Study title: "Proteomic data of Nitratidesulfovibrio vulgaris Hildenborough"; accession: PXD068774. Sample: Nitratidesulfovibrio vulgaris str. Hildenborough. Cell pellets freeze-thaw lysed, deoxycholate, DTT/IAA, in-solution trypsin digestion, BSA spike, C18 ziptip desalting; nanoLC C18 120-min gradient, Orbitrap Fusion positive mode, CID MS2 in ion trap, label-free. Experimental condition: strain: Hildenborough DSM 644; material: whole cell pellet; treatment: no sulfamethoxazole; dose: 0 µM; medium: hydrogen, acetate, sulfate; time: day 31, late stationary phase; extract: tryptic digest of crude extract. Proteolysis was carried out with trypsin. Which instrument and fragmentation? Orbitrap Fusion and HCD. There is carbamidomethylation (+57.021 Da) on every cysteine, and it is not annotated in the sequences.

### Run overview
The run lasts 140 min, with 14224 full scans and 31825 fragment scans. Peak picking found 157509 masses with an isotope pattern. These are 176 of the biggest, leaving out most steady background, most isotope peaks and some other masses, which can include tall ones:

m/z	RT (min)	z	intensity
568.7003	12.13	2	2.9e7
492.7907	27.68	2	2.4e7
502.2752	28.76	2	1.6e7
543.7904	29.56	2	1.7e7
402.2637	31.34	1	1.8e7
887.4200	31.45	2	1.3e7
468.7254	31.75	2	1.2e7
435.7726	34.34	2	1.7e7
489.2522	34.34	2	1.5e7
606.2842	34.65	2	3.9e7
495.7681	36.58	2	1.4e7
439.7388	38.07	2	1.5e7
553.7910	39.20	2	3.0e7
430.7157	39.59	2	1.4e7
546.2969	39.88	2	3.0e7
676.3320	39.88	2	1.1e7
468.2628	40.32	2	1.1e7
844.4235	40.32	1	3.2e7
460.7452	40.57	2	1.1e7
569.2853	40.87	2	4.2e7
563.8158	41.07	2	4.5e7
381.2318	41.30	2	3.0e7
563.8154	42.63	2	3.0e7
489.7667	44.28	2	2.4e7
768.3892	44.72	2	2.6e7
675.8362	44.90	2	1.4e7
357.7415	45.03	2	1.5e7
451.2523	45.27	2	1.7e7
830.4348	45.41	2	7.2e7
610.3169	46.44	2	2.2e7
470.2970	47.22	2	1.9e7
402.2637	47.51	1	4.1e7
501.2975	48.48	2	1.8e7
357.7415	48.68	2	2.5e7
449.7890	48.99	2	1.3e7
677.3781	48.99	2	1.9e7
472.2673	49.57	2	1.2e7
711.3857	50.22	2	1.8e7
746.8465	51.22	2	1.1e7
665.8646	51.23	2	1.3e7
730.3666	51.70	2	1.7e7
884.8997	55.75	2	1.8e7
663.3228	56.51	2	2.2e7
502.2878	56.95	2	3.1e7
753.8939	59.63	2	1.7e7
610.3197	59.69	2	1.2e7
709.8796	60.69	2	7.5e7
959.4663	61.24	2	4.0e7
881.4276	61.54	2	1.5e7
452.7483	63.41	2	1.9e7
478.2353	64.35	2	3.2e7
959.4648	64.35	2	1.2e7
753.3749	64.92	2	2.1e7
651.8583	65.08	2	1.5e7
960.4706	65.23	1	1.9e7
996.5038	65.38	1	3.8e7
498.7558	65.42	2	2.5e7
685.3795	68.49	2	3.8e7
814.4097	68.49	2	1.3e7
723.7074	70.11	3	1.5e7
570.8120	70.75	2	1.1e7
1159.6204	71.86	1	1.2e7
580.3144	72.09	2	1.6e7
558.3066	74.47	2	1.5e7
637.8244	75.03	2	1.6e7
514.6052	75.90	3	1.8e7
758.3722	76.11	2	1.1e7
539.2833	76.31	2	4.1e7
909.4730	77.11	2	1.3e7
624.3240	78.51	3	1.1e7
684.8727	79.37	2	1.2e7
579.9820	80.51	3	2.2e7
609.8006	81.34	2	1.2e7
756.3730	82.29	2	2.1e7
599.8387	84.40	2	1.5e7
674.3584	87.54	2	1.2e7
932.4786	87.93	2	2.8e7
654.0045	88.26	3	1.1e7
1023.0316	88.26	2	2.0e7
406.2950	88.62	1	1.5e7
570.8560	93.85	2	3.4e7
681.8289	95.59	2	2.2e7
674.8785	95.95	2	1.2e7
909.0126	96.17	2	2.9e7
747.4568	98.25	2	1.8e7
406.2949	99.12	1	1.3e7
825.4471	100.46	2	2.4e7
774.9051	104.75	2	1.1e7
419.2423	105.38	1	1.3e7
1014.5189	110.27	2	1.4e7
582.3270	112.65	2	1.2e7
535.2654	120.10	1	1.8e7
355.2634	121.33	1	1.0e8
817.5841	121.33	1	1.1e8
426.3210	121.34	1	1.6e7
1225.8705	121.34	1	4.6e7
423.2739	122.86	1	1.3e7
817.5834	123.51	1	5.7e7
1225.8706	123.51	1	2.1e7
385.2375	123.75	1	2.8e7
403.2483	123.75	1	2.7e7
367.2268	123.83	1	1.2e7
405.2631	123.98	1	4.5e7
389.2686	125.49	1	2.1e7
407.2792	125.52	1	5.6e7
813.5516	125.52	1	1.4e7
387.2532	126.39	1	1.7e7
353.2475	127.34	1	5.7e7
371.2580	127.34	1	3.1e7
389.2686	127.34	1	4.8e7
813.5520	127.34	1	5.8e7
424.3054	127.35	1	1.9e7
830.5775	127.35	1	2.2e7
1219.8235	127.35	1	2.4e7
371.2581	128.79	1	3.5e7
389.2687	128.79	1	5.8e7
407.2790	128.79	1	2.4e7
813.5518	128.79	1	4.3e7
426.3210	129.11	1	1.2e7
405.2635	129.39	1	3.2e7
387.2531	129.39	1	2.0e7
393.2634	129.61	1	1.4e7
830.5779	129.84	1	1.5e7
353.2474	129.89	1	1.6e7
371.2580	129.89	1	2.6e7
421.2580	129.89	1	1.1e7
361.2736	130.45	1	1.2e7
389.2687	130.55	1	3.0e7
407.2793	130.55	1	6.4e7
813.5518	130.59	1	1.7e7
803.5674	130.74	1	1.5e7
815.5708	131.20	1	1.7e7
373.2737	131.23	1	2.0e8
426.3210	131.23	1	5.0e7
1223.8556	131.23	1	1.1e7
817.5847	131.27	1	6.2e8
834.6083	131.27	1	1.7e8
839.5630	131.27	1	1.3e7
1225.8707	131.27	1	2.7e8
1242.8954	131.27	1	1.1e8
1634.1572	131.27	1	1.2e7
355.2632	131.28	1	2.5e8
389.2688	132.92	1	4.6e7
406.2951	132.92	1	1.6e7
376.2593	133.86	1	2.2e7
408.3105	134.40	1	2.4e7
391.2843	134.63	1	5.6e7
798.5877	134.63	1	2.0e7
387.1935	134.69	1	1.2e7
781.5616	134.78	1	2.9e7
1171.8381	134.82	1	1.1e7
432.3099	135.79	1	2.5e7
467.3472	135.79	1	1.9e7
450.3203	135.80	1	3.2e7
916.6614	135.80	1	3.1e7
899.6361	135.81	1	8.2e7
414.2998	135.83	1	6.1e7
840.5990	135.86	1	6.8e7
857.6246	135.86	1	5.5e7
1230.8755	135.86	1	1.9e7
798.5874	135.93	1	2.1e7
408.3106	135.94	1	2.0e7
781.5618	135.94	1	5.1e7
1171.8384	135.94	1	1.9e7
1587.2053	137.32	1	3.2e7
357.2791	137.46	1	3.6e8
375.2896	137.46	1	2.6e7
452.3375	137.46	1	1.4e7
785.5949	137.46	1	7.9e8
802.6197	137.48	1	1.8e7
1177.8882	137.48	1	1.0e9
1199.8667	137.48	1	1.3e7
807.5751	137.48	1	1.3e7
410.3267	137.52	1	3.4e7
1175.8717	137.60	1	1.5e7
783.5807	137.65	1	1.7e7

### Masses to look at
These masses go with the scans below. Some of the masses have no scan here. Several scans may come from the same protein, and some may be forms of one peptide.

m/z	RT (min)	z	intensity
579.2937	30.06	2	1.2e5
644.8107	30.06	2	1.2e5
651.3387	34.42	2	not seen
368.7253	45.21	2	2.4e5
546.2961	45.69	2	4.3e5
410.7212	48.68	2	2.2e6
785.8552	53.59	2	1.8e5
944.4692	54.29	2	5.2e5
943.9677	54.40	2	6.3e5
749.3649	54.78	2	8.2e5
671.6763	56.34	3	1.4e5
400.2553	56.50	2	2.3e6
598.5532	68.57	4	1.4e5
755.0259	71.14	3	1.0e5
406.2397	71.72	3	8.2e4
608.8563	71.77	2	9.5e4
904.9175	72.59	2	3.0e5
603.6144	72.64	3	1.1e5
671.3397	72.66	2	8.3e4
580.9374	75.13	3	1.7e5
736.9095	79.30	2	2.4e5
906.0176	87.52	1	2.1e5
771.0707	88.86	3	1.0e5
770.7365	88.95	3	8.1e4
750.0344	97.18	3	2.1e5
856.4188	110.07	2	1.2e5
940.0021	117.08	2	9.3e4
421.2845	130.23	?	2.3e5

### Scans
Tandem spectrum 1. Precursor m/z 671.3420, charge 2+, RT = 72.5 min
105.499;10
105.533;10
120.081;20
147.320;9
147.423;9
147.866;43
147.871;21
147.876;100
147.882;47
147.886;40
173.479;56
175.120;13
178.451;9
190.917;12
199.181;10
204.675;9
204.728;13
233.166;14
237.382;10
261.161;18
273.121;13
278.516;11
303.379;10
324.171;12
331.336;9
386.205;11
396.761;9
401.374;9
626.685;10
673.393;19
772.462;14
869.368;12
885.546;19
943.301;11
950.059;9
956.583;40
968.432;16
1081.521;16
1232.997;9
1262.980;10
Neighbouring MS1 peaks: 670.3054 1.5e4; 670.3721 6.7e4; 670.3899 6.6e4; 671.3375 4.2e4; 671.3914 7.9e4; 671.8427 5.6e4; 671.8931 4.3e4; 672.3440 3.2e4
Candidate peptides:
- FLIVEDDFTSR (confidence 0.65)
Fragment annotation: 175.120 -> y1, 869.368 -> y7, 968.432 -> y8, 1081.521 -> y9, 261.161 -> b2, 233.166 -> a2, 120.081 -> imm F
Looks chimeric with: SANIALVGELVQK (2+, m/z 671.39): 273.121 -> b3, 386.205 -> b4, 673.393 -> y6, 772.462 -> y7, 885.546 -> y8, 956.583 -> y9

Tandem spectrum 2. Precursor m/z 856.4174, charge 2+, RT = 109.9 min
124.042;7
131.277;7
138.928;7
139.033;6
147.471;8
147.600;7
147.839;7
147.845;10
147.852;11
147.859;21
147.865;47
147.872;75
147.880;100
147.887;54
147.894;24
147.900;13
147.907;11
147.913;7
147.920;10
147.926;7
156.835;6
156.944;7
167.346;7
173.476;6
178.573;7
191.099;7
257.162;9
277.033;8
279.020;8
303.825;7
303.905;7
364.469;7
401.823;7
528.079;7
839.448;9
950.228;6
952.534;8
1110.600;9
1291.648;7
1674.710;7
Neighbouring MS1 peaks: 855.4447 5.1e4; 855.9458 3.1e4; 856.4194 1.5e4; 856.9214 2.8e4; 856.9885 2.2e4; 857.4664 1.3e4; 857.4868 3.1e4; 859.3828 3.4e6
Candidate peptides:
- AGTGGEEASLFAADLFR (confidence 0.60)
Fragment annotation: 839.448 -> y7, 952.534 -> y8, 1110.600 -> y10

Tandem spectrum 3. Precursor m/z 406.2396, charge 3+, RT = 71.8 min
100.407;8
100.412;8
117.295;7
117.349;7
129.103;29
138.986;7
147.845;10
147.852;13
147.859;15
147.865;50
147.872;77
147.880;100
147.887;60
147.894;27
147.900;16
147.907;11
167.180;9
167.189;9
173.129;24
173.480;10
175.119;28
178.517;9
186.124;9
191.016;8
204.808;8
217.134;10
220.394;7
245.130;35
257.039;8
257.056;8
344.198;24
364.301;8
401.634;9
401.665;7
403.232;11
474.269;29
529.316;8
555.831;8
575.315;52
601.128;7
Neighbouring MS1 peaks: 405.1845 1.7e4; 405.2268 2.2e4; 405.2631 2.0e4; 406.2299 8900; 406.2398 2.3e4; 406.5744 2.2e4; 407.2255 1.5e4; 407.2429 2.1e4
Candidate peptides:
- GKPFVITAVER (confidence 0.99)
Fragment annotation: 175.119 -> y1, 403.232 -> y3, 474.269 -> y4, 575.315 -> y5, 186.124 -> b2, 529.316 -> b5

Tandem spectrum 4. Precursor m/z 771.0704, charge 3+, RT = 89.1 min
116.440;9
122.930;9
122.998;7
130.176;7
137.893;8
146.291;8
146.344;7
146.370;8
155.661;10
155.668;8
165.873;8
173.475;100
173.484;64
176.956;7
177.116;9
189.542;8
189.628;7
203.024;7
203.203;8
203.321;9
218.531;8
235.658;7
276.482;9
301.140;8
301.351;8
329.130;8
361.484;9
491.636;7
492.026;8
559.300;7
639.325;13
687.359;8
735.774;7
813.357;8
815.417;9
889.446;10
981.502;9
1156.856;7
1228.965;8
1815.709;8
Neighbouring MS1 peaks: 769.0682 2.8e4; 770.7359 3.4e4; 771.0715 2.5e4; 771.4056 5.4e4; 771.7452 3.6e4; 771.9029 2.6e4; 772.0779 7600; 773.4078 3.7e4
Candidate peptides:
- ERQPQPPFITSTLQQAANQR isolated at M+1 (confidence 0.60)
Fragment annotation: 559.300 -> y5, 687.359 -> y6, 815.417 -> y7, 639.325 -> b5

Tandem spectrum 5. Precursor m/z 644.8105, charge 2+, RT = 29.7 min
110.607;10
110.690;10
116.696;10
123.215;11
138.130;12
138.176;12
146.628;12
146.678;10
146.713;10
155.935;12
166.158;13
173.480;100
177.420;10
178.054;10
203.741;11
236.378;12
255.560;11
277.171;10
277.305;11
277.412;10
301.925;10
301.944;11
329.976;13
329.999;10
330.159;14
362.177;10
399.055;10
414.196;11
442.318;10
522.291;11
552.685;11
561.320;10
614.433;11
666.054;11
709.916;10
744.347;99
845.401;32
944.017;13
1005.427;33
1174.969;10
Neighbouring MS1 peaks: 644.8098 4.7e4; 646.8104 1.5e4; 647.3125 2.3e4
Candidate peptides:
- VALCTPAGSPCR (confidence 0.90)
Fragment annotation: 744.347 -> y7, 845.401 -> y8, 1005.427 -> y9, 414.196 -> y8-H2O++

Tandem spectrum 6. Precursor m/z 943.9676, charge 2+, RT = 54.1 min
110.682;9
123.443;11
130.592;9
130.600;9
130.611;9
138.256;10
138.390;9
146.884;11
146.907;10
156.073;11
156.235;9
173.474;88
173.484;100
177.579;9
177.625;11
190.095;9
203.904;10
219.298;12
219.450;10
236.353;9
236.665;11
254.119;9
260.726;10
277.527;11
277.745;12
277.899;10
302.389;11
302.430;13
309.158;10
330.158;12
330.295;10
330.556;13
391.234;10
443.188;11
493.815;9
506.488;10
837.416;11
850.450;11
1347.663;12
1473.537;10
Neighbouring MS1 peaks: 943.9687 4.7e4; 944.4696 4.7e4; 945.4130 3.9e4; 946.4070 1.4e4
Candidate peptides:
- NVPGATPTSPDPQYAPFK (confidence 0.60)
Fragment annotation: 391.234 -> y3, 850.450 -> y7, 1347.663 -> y12, 837.416 -> y16++

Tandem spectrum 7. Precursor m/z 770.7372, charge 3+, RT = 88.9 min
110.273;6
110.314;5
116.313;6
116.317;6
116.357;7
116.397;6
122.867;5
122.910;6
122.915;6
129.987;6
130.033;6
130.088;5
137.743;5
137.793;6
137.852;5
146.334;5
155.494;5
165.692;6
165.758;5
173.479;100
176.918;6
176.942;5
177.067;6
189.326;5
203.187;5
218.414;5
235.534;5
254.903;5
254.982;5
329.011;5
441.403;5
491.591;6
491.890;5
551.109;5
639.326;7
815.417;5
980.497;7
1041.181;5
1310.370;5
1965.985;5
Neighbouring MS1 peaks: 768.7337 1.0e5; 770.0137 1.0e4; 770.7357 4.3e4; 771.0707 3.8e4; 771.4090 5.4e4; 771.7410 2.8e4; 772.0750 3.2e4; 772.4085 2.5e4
Candidate peptides:
- ERQPQPPFITSTLQQAANQR (confidence 0.60)
Fragment annotation: 815.417 -> y7, 639.326 -> b5, 980.497 -> b8

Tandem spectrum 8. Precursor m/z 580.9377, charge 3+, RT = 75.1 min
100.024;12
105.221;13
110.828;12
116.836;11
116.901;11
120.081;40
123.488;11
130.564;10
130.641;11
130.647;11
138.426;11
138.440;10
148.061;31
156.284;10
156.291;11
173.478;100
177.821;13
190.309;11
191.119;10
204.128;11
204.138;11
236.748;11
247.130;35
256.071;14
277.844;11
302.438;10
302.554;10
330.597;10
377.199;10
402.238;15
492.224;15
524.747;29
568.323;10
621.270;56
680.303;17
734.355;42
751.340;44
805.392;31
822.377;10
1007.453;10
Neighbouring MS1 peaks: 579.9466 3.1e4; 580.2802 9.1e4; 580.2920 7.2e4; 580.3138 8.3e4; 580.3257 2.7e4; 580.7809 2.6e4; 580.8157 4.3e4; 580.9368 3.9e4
Candidate peptides:
- AHVADADAANALEDAMR (confidence 0.99)
Fragment annotation: 377.199 -> y3, 492.224 -> y4, 621.270 -> y5, 734.355 -> y6, 805.392 -> y7, 680.303 -> b7, 751.340 -> b8, 822.377 -> b9, 1007.453 -> b11

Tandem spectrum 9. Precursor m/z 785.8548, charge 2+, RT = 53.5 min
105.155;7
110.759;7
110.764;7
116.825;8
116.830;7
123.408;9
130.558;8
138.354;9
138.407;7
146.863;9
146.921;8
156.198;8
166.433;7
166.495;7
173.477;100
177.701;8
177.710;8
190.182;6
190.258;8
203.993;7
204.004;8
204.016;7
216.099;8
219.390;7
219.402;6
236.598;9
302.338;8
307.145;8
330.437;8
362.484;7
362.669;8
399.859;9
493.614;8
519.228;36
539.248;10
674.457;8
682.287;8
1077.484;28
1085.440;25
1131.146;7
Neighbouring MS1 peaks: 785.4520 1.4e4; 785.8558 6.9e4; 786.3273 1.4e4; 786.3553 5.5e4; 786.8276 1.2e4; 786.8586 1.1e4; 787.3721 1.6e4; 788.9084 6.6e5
Candidate peptides:
- AGPFLACTAYPDCK (confidence 0.85)
Fragment annotation: 307.145 -> y2, 519.228 -> y4, 682.287 -> y5, 1085.440 -> y9

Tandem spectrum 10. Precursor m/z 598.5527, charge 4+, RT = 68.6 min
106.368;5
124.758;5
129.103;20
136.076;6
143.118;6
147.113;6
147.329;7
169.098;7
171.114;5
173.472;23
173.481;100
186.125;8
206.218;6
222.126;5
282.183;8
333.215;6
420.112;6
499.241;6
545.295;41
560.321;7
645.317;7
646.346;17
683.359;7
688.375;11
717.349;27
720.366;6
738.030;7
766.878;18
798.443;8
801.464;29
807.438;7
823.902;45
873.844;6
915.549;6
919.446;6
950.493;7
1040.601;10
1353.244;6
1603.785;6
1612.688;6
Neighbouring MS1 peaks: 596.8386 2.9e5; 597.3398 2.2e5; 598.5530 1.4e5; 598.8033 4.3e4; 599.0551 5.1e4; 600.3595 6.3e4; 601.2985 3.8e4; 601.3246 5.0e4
Candidate peptides:
- GSAQDAHEAVRPVDVNVTPDSVK (confidence 0.90)
Fragment annotation: 147.113 -> y1, 333.215 -> y3, 545.295 -> y5, 646.346 -> y6, 798.443 -> y15++, 683.359 -> y19+++, 717.349 -> b14++, 766.878 -> b15++, 823.902 -> b16++, 129.103 -> y1-H2O

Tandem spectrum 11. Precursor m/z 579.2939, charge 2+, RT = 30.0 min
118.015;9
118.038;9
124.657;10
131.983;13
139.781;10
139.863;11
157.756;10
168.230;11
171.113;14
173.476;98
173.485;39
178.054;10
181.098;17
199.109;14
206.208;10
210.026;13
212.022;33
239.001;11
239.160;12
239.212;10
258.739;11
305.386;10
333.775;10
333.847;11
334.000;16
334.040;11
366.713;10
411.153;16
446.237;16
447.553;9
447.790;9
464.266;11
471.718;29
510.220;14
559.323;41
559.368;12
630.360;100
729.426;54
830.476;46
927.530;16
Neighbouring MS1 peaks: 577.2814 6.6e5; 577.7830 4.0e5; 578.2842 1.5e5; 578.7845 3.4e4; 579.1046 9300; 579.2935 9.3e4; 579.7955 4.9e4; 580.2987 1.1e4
Candidate peptides:
- DDPTVAIAAER (confidence 0.99)
Fragment annotation: 446.237 -> y4, 559.323 -> y5, 630.360 -> y6, 729.426 -> y7, 830.476 -> y8, 927.530 -> y9, 464.266 -> y9++, 411.153 -> b4-H2O, 510.220 -> b5-H2O

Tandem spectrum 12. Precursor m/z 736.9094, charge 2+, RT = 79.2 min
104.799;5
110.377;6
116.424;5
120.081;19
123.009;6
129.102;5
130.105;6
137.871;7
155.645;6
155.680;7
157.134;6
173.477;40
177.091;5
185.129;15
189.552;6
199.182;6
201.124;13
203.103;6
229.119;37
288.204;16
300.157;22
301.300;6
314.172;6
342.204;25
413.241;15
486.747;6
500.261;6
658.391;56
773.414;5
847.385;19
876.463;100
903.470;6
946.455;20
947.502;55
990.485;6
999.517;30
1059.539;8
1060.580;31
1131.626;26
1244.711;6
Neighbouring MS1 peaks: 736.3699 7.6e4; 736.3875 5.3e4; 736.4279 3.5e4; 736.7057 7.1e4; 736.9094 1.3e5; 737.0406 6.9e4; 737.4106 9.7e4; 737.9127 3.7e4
Candidate peptides:
- VELALAPQFTDIR (confidence 0.99)
Fragment annotation: 288.204 -> y2, 876.463 -> y7, 947.502 -> y8, 1060.580 -> y9, 1131.626 -> y10, 1244.711 -> y11, 229.119 -> b2, 342.204 -> b3, 413.241 -> b4, 201.124 -> a2, 157.134 -> internal LA-CO, 185.129 -> internal LA, 314.172 -> internal ELA, 120.081 -> imm F

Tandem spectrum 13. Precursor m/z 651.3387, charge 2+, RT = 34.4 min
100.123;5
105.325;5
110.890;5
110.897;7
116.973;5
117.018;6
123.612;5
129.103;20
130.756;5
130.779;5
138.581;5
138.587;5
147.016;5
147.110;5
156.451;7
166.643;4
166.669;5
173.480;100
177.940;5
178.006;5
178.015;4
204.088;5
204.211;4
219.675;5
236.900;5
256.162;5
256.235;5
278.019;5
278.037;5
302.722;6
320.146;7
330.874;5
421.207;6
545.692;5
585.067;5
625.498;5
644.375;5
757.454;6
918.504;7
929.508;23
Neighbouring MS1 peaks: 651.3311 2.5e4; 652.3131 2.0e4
Candidate peptides:
- DEKGDIVIEQR (confidence 0.90)
Fragment annotation: 644.375 -> y5, 757.454 -> y6, 929.508 -> y8

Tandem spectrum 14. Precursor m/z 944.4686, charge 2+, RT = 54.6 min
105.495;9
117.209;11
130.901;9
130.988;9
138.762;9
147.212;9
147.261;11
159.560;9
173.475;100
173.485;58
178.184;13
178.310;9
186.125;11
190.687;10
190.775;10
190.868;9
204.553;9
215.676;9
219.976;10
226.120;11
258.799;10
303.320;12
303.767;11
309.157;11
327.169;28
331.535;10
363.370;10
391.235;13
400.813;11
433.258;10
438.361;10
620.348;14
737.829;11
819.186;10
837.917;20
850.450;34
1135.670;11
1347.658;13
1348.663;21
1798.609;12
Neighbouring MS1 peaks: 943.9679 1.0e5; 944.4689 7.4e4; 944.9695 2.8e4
Candidate peptides:
- NVPGATPTSPDPQYAPFK isolated at M+1 (confidence 0.60)
Fragment annotation: 391.235 -> y3, 850.450 -> y7, 1347.658 -> y12, 186.125 -> a2, 1348.663 -> y12 M+1

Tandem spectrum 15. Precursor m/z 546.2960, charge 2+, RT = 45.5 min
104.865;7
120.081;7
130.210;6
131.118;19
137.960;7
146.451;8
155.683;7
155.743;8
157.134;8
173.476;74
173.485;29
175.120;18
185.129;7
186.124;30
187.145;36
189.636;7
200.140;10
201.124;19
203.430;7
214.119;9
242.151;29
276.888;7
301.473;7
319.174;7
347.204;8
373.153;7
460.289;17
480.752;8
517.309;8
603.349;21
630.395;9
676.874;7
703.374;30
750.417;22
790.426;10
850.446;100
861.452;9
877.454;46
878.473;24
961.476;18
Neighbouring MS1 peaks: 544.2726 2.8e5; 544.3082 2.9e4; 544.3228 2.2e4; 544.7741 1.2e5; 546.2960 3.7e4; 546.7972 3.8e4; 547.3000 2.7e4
Candidate peptides:
- IQFNEITAR (confidence 0.98)
Fragment annotation: 175.120 -> y1, 347.204 -> y3, 460.289 -> y4, 703.374 -> y6, 850.446 -> y7, 242.151 -> b2, 961.476 -> y8-NH3, 480.752 -> y8-H2O++, 120.081 -> imm F

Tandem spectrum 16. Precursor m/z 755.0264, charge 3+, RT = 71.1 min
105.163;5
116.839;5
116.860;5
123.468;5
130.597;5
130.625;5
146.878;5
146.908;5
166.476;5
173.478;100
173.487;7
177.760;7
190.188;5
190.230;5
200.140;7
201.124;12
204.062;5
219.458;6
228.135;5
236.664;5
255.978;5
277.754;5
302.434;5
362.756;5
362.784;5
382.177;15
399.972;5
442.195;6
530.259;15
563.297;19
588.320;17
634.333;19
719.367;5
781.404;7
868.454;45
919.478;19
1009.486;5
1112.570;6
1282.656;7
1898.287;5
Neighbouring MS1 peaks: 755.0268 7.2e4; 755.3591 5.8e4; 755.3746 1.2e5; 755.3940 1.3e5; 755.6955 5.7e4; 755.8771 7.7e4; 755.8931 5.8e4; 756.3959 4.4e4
Candidate peptides:
- DLPTNEIGVDEANNFAPQYR (confidence 0.60)
Fragment annotation: 563.297 -> y4, 634.333 -> y5, 781.404 -> y6, 1009.486 -> y8, 201.124 -> a2

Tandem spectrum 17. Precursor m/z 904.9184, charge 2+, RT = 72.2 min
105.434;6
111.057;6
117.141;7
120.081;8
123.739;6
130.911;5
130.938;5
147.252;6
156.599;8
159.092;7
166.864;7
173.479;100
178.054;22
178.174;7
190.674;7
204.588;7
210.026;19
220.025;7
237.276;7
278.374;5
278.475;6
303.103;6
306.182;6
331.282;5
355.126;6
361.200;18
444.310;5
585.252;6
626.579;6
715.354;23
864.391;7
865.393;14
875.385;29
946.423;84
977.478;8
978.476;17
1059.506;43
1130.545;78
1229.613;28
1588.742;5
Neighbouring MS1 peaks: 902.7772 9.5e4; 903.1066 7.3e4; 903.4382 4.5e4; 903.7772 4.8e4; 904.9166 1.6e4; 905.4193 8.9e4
Candidate peptides:
- FDDTTVAIACGPAEWR (confidence 0.90)
Fragment annotation: 361.200 -> y2, 715.354 -> y6, 875.385 -> y7, 946.423 -> y8, 1059.506 -> y9, 1130.545 -> y10, 1229.613 -> y11, 120.081 -> imm F, 159.092 -> imm W

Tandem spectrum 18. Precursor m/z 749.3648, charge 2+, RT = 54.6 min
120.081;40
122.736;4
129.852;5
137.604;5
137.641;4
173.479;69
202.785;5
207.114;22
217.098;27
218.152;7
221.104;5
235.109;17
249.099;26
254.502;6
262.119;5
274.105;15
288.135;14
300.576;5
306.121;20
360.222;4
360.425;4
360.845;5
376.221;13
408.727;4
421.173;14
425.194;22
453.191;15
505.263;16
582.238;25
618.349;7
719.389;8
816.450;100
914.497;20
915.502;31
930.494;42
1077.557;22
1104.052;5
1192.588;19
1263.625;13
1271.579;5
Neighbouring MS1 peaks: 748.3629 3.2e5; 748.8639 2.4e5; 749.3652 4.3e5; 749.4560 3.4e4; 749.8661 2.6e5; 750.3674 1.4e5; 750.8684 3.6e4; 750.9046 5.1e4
Candidate peptides:
- FSADFNPTLESAAK (confidence 0.99)
Fragment annotation: 218.152 -> y2, 376.221 -> y4, 505.263 -> y5, 618.349 -> y6, 719.389 -> y7, 816.450 -> y8, 408.727 -> y8++, 930.494 -> y9, 1077.557 -> y10, 1192.588 -> y11, 1263.625 -> y12, 235.109 -> b2, 421.173 -> b4, 217.098 -> b2-H2O, 288.135 -> b3-H2O, 207.114 -> a2, 262.119 -> internal FN, 274.105 -> internal SAD, 120.081 -> imm F

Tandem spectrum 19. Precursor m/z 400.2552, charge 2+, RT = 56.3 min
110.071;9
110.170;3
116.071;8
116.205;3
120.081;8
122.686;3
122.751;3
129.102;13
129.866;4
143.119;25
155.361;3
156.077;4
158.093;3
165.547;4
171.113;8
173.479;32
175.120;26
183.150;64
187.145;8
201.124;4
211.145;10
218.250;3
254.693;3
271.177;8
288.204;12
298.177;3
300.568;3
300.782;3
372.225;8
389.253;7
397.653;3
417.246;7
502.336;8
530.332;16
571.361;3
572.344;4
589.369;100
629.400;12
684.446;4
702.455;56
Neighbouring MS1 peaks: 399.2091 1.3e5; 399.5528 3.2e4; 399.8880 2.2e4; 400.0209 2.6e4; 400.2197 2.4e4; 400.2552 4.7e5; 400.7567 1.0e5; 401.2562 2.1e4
Candidate peptides:
- PLSLTLR (confidence 0.99)
Fragment annotation: 175.120 -> y1, 288.204 -> y2, 389.253 -> y3, 502.336 -> y4, 589.369 -> y5, 702.455 -> y6, 211.145 -> b2, 298.177 -> b3, 158.093 -> y1-NH3, 271.177 -> y2-NH3, 372.225 -> y3-NH3, 571.361 -> y5-H2O, 572.344 -> y5-NH3, 684.446 -> y6-H2O, 183.150 -> a2, 201.124 -> internal LS

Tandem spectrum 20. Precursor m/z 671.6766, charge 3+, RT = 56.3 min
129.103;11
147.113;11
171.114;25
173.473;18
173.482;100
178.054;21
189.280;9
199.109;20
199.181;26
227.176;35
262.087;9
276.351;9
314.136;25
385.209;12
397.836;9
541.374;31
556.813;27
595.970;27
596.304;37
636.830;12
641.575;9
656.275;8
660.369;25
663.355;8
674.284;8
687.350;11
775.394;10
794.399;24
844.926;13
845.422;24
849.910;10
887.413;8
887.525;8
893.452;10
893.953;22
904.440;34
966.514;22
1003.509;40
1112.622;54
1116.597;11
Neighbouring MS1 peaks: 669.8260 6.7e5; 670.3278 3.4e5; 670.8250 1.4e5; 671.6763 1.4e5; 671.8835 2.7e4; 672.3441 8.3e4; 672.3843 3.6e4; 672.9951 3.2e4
Candidate peptides:
- GGLPTDVTCPECGKPVVVK (confidence 0.90)
Fragment annotation: 147.113 -> y1, 541.374 -> y5, 1112.622 -> y10, 556.813 -> y10++, 636.830 -> y11++, 687.350 -> y12++, 794.399 -> y14++, 844.926 -> y15++, 893.452 -> y16++, 595.970 -> y16+++, 129.103 -> y1-H2O, 314.136 -> internal PTD, 674.284 -> internal PTDVTC, 596.304 -> y16+++ M+1, 845.422 -> y15++ M+1
Looks chimeric with: ILIVEDSPSTLR (2+, m/z 671.88): 227.176 -> b2, 660.369 -> y6, 775.394 -> y7, 904.440 -> y8, 1003.509 -> y9, 1116.597 -> y10

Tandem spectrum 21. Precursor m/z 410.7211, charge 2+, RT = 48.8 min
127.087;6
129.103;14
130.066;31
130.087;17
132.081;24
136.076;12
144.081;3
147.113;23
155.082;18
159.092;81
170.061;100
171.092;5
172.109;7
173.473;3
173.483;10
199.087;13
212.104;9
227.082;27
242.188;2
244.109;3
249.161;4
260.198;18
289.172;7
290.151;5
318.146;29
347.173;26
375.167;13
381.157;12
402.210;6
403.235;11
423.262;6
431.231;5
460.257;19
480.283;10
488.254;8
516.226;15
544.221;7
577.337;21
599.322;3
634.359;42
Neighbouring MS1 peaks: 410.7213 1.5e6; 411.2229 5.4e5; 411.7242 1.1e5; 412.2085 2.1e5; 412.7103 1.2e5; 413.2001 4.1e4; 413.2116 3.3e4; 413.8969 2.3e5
Candidate peptides:
- WGPGYIK (confidence 0.99)
Fragment annotation: 147.113 -> y1, 260.198 -> y2, 423.262 -> y3, 480.283 -> y4, 577.337 -> y5, 289.172 -> y5++, 634.359 -> y6, 244.109 -> b2, 129.103 -> y1-H2O, 130.087 -> y1-NH3, 242.188 -> y2-H2O, 402.210 -> p-NH3++, 212.104 -> internal GPG, 318.146 -> internal PGY, 375.167 -> internal GPGY, 431.231 -> internal PGYI, 136.076 -> imm Y, 159.092 -> imm W

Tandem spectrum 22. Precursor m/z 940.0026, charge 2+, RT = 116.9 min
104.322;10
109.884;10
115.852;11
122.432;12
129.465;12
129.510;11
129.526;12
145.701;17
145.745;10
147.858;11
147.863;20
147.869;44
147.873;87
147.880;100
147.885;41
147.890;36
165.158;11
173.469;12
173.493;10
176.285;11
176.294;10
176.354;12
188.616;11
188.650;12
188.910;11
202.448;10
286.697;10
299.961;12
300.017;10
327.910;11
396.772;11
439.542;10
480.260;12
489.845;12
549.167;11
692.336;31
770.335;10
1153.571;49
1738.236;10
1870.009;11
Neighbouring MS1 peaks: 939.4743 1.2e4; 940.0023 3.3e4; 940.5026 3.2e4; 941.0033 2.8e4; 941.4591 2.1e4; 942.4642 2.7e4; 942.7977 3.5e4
Candidate peptides:
- VASLLELGSGFLPDFTGR (confidence 0.60)
Fragment annotation: 480.260 -> y4, 692.336 -> y6, 1153.571 -> y11

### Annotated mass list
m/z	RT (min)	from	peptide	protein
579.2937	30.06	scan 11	DDPTVAIAAER	ABC transporter, ATP-binding protein (Q72WL3)
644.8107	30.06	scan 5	VALCTPAGSPCR	ABC transporter, ATP-binding protein (Q72WL3)
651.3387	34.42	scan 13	DEKGDIVIEQR	topA
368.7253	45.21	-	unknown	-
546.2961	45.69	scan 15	IQFNEITAR	topA
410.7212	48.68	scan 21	WGPGYIK	atpB
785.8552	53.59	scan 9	AGPFLACTAYPDCK	topA
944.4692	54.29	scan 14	NVPGATPTSPDPQYAPFK isolated at M+1 (uncertain)	topA, if the peptide is right
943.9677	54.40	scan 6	NVPGATPTSPDPQYAPFK (uncertain)	topA, if the peptide is right
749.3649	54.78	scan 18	FSADFNPTLESAAK	topA
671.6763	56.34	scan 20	GGLPTDVTCPECGKPVVVK	topA
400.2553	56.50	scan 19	PLSLTLR	atpB
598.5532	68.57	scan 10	GSAQDAHEAVRPVDVNVTPDSVK	topA
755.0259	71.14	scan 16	DLPTNEIGVDEANNFAPQYR (uncertain)	topA, if the peptide is right
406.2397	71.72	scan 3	GKPFVITAVER	topA
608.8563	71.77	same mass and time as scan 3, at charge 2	GKPFVITAVER	topA
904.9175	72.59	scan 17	FDDTTVAIACGPAEWR	topA
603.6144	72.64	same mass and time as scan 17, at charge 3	FDDTTVAIACGPAEWR	topA
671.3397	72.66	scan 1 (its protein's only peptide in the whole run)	FLIVEDDFTSR (uncertain)	Response regulator (Q727T4), if the peptide is right (rests on one peptide)
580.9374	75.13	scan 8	AHVADADAANALEDAMR	topA
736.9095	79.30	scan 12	VELALAPQFTDIR	BioF2-like acetyltransferase domain-containing protein (Q727F7)
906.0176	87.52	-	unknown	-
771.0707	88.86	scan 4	ERQPQPPFITSTLQQAANQR isolated at M+1 (uncertain)	topA, if the peptide is right
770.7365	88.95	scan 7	ERQPQPPFITSTLQQAANQR (uncertain)	topA, if the peptide is right
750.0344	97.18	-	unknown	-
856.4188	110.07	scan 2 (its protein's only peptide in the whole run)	AGTGGEEASLFAADLFR (uncertain)	prfA, if the peptide is right (rests on one peptide)
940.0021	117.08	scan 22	VASLLELGSGFLPDFTGR (uncertain)	ABC transporter, ATP-binding protein (Q72WL3), if the peptide is right
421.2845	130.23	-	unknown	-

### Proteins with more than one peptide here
- Scans 3, 8, 9, 10, 13, 15, 17, 18 and 20: 9 peptides of DNA topoisomerase 1 (topA, Q725N5). These scans cover residues 108-116, 228-255, 350-372, 400-415, 557-570, 577-595, 599-612 and 620-630 of its 760 residues. Scans 4, 6, 7, 14 and 16 may belong here too.
- Scans 5 and 11: 2 peptides of ABC transporter, ATP-binding protein (DVUA0076, Q72WL3). These scans cover residues 3-13 and 307-318 of its 464 residues. Scan 22 may belong here too.
- Scans 19 and 21: 2 peptides of ATP synthase subunit a (atpB, Q72DL1). These scans cover residues 138-144 and 169-175 of its 233 residues.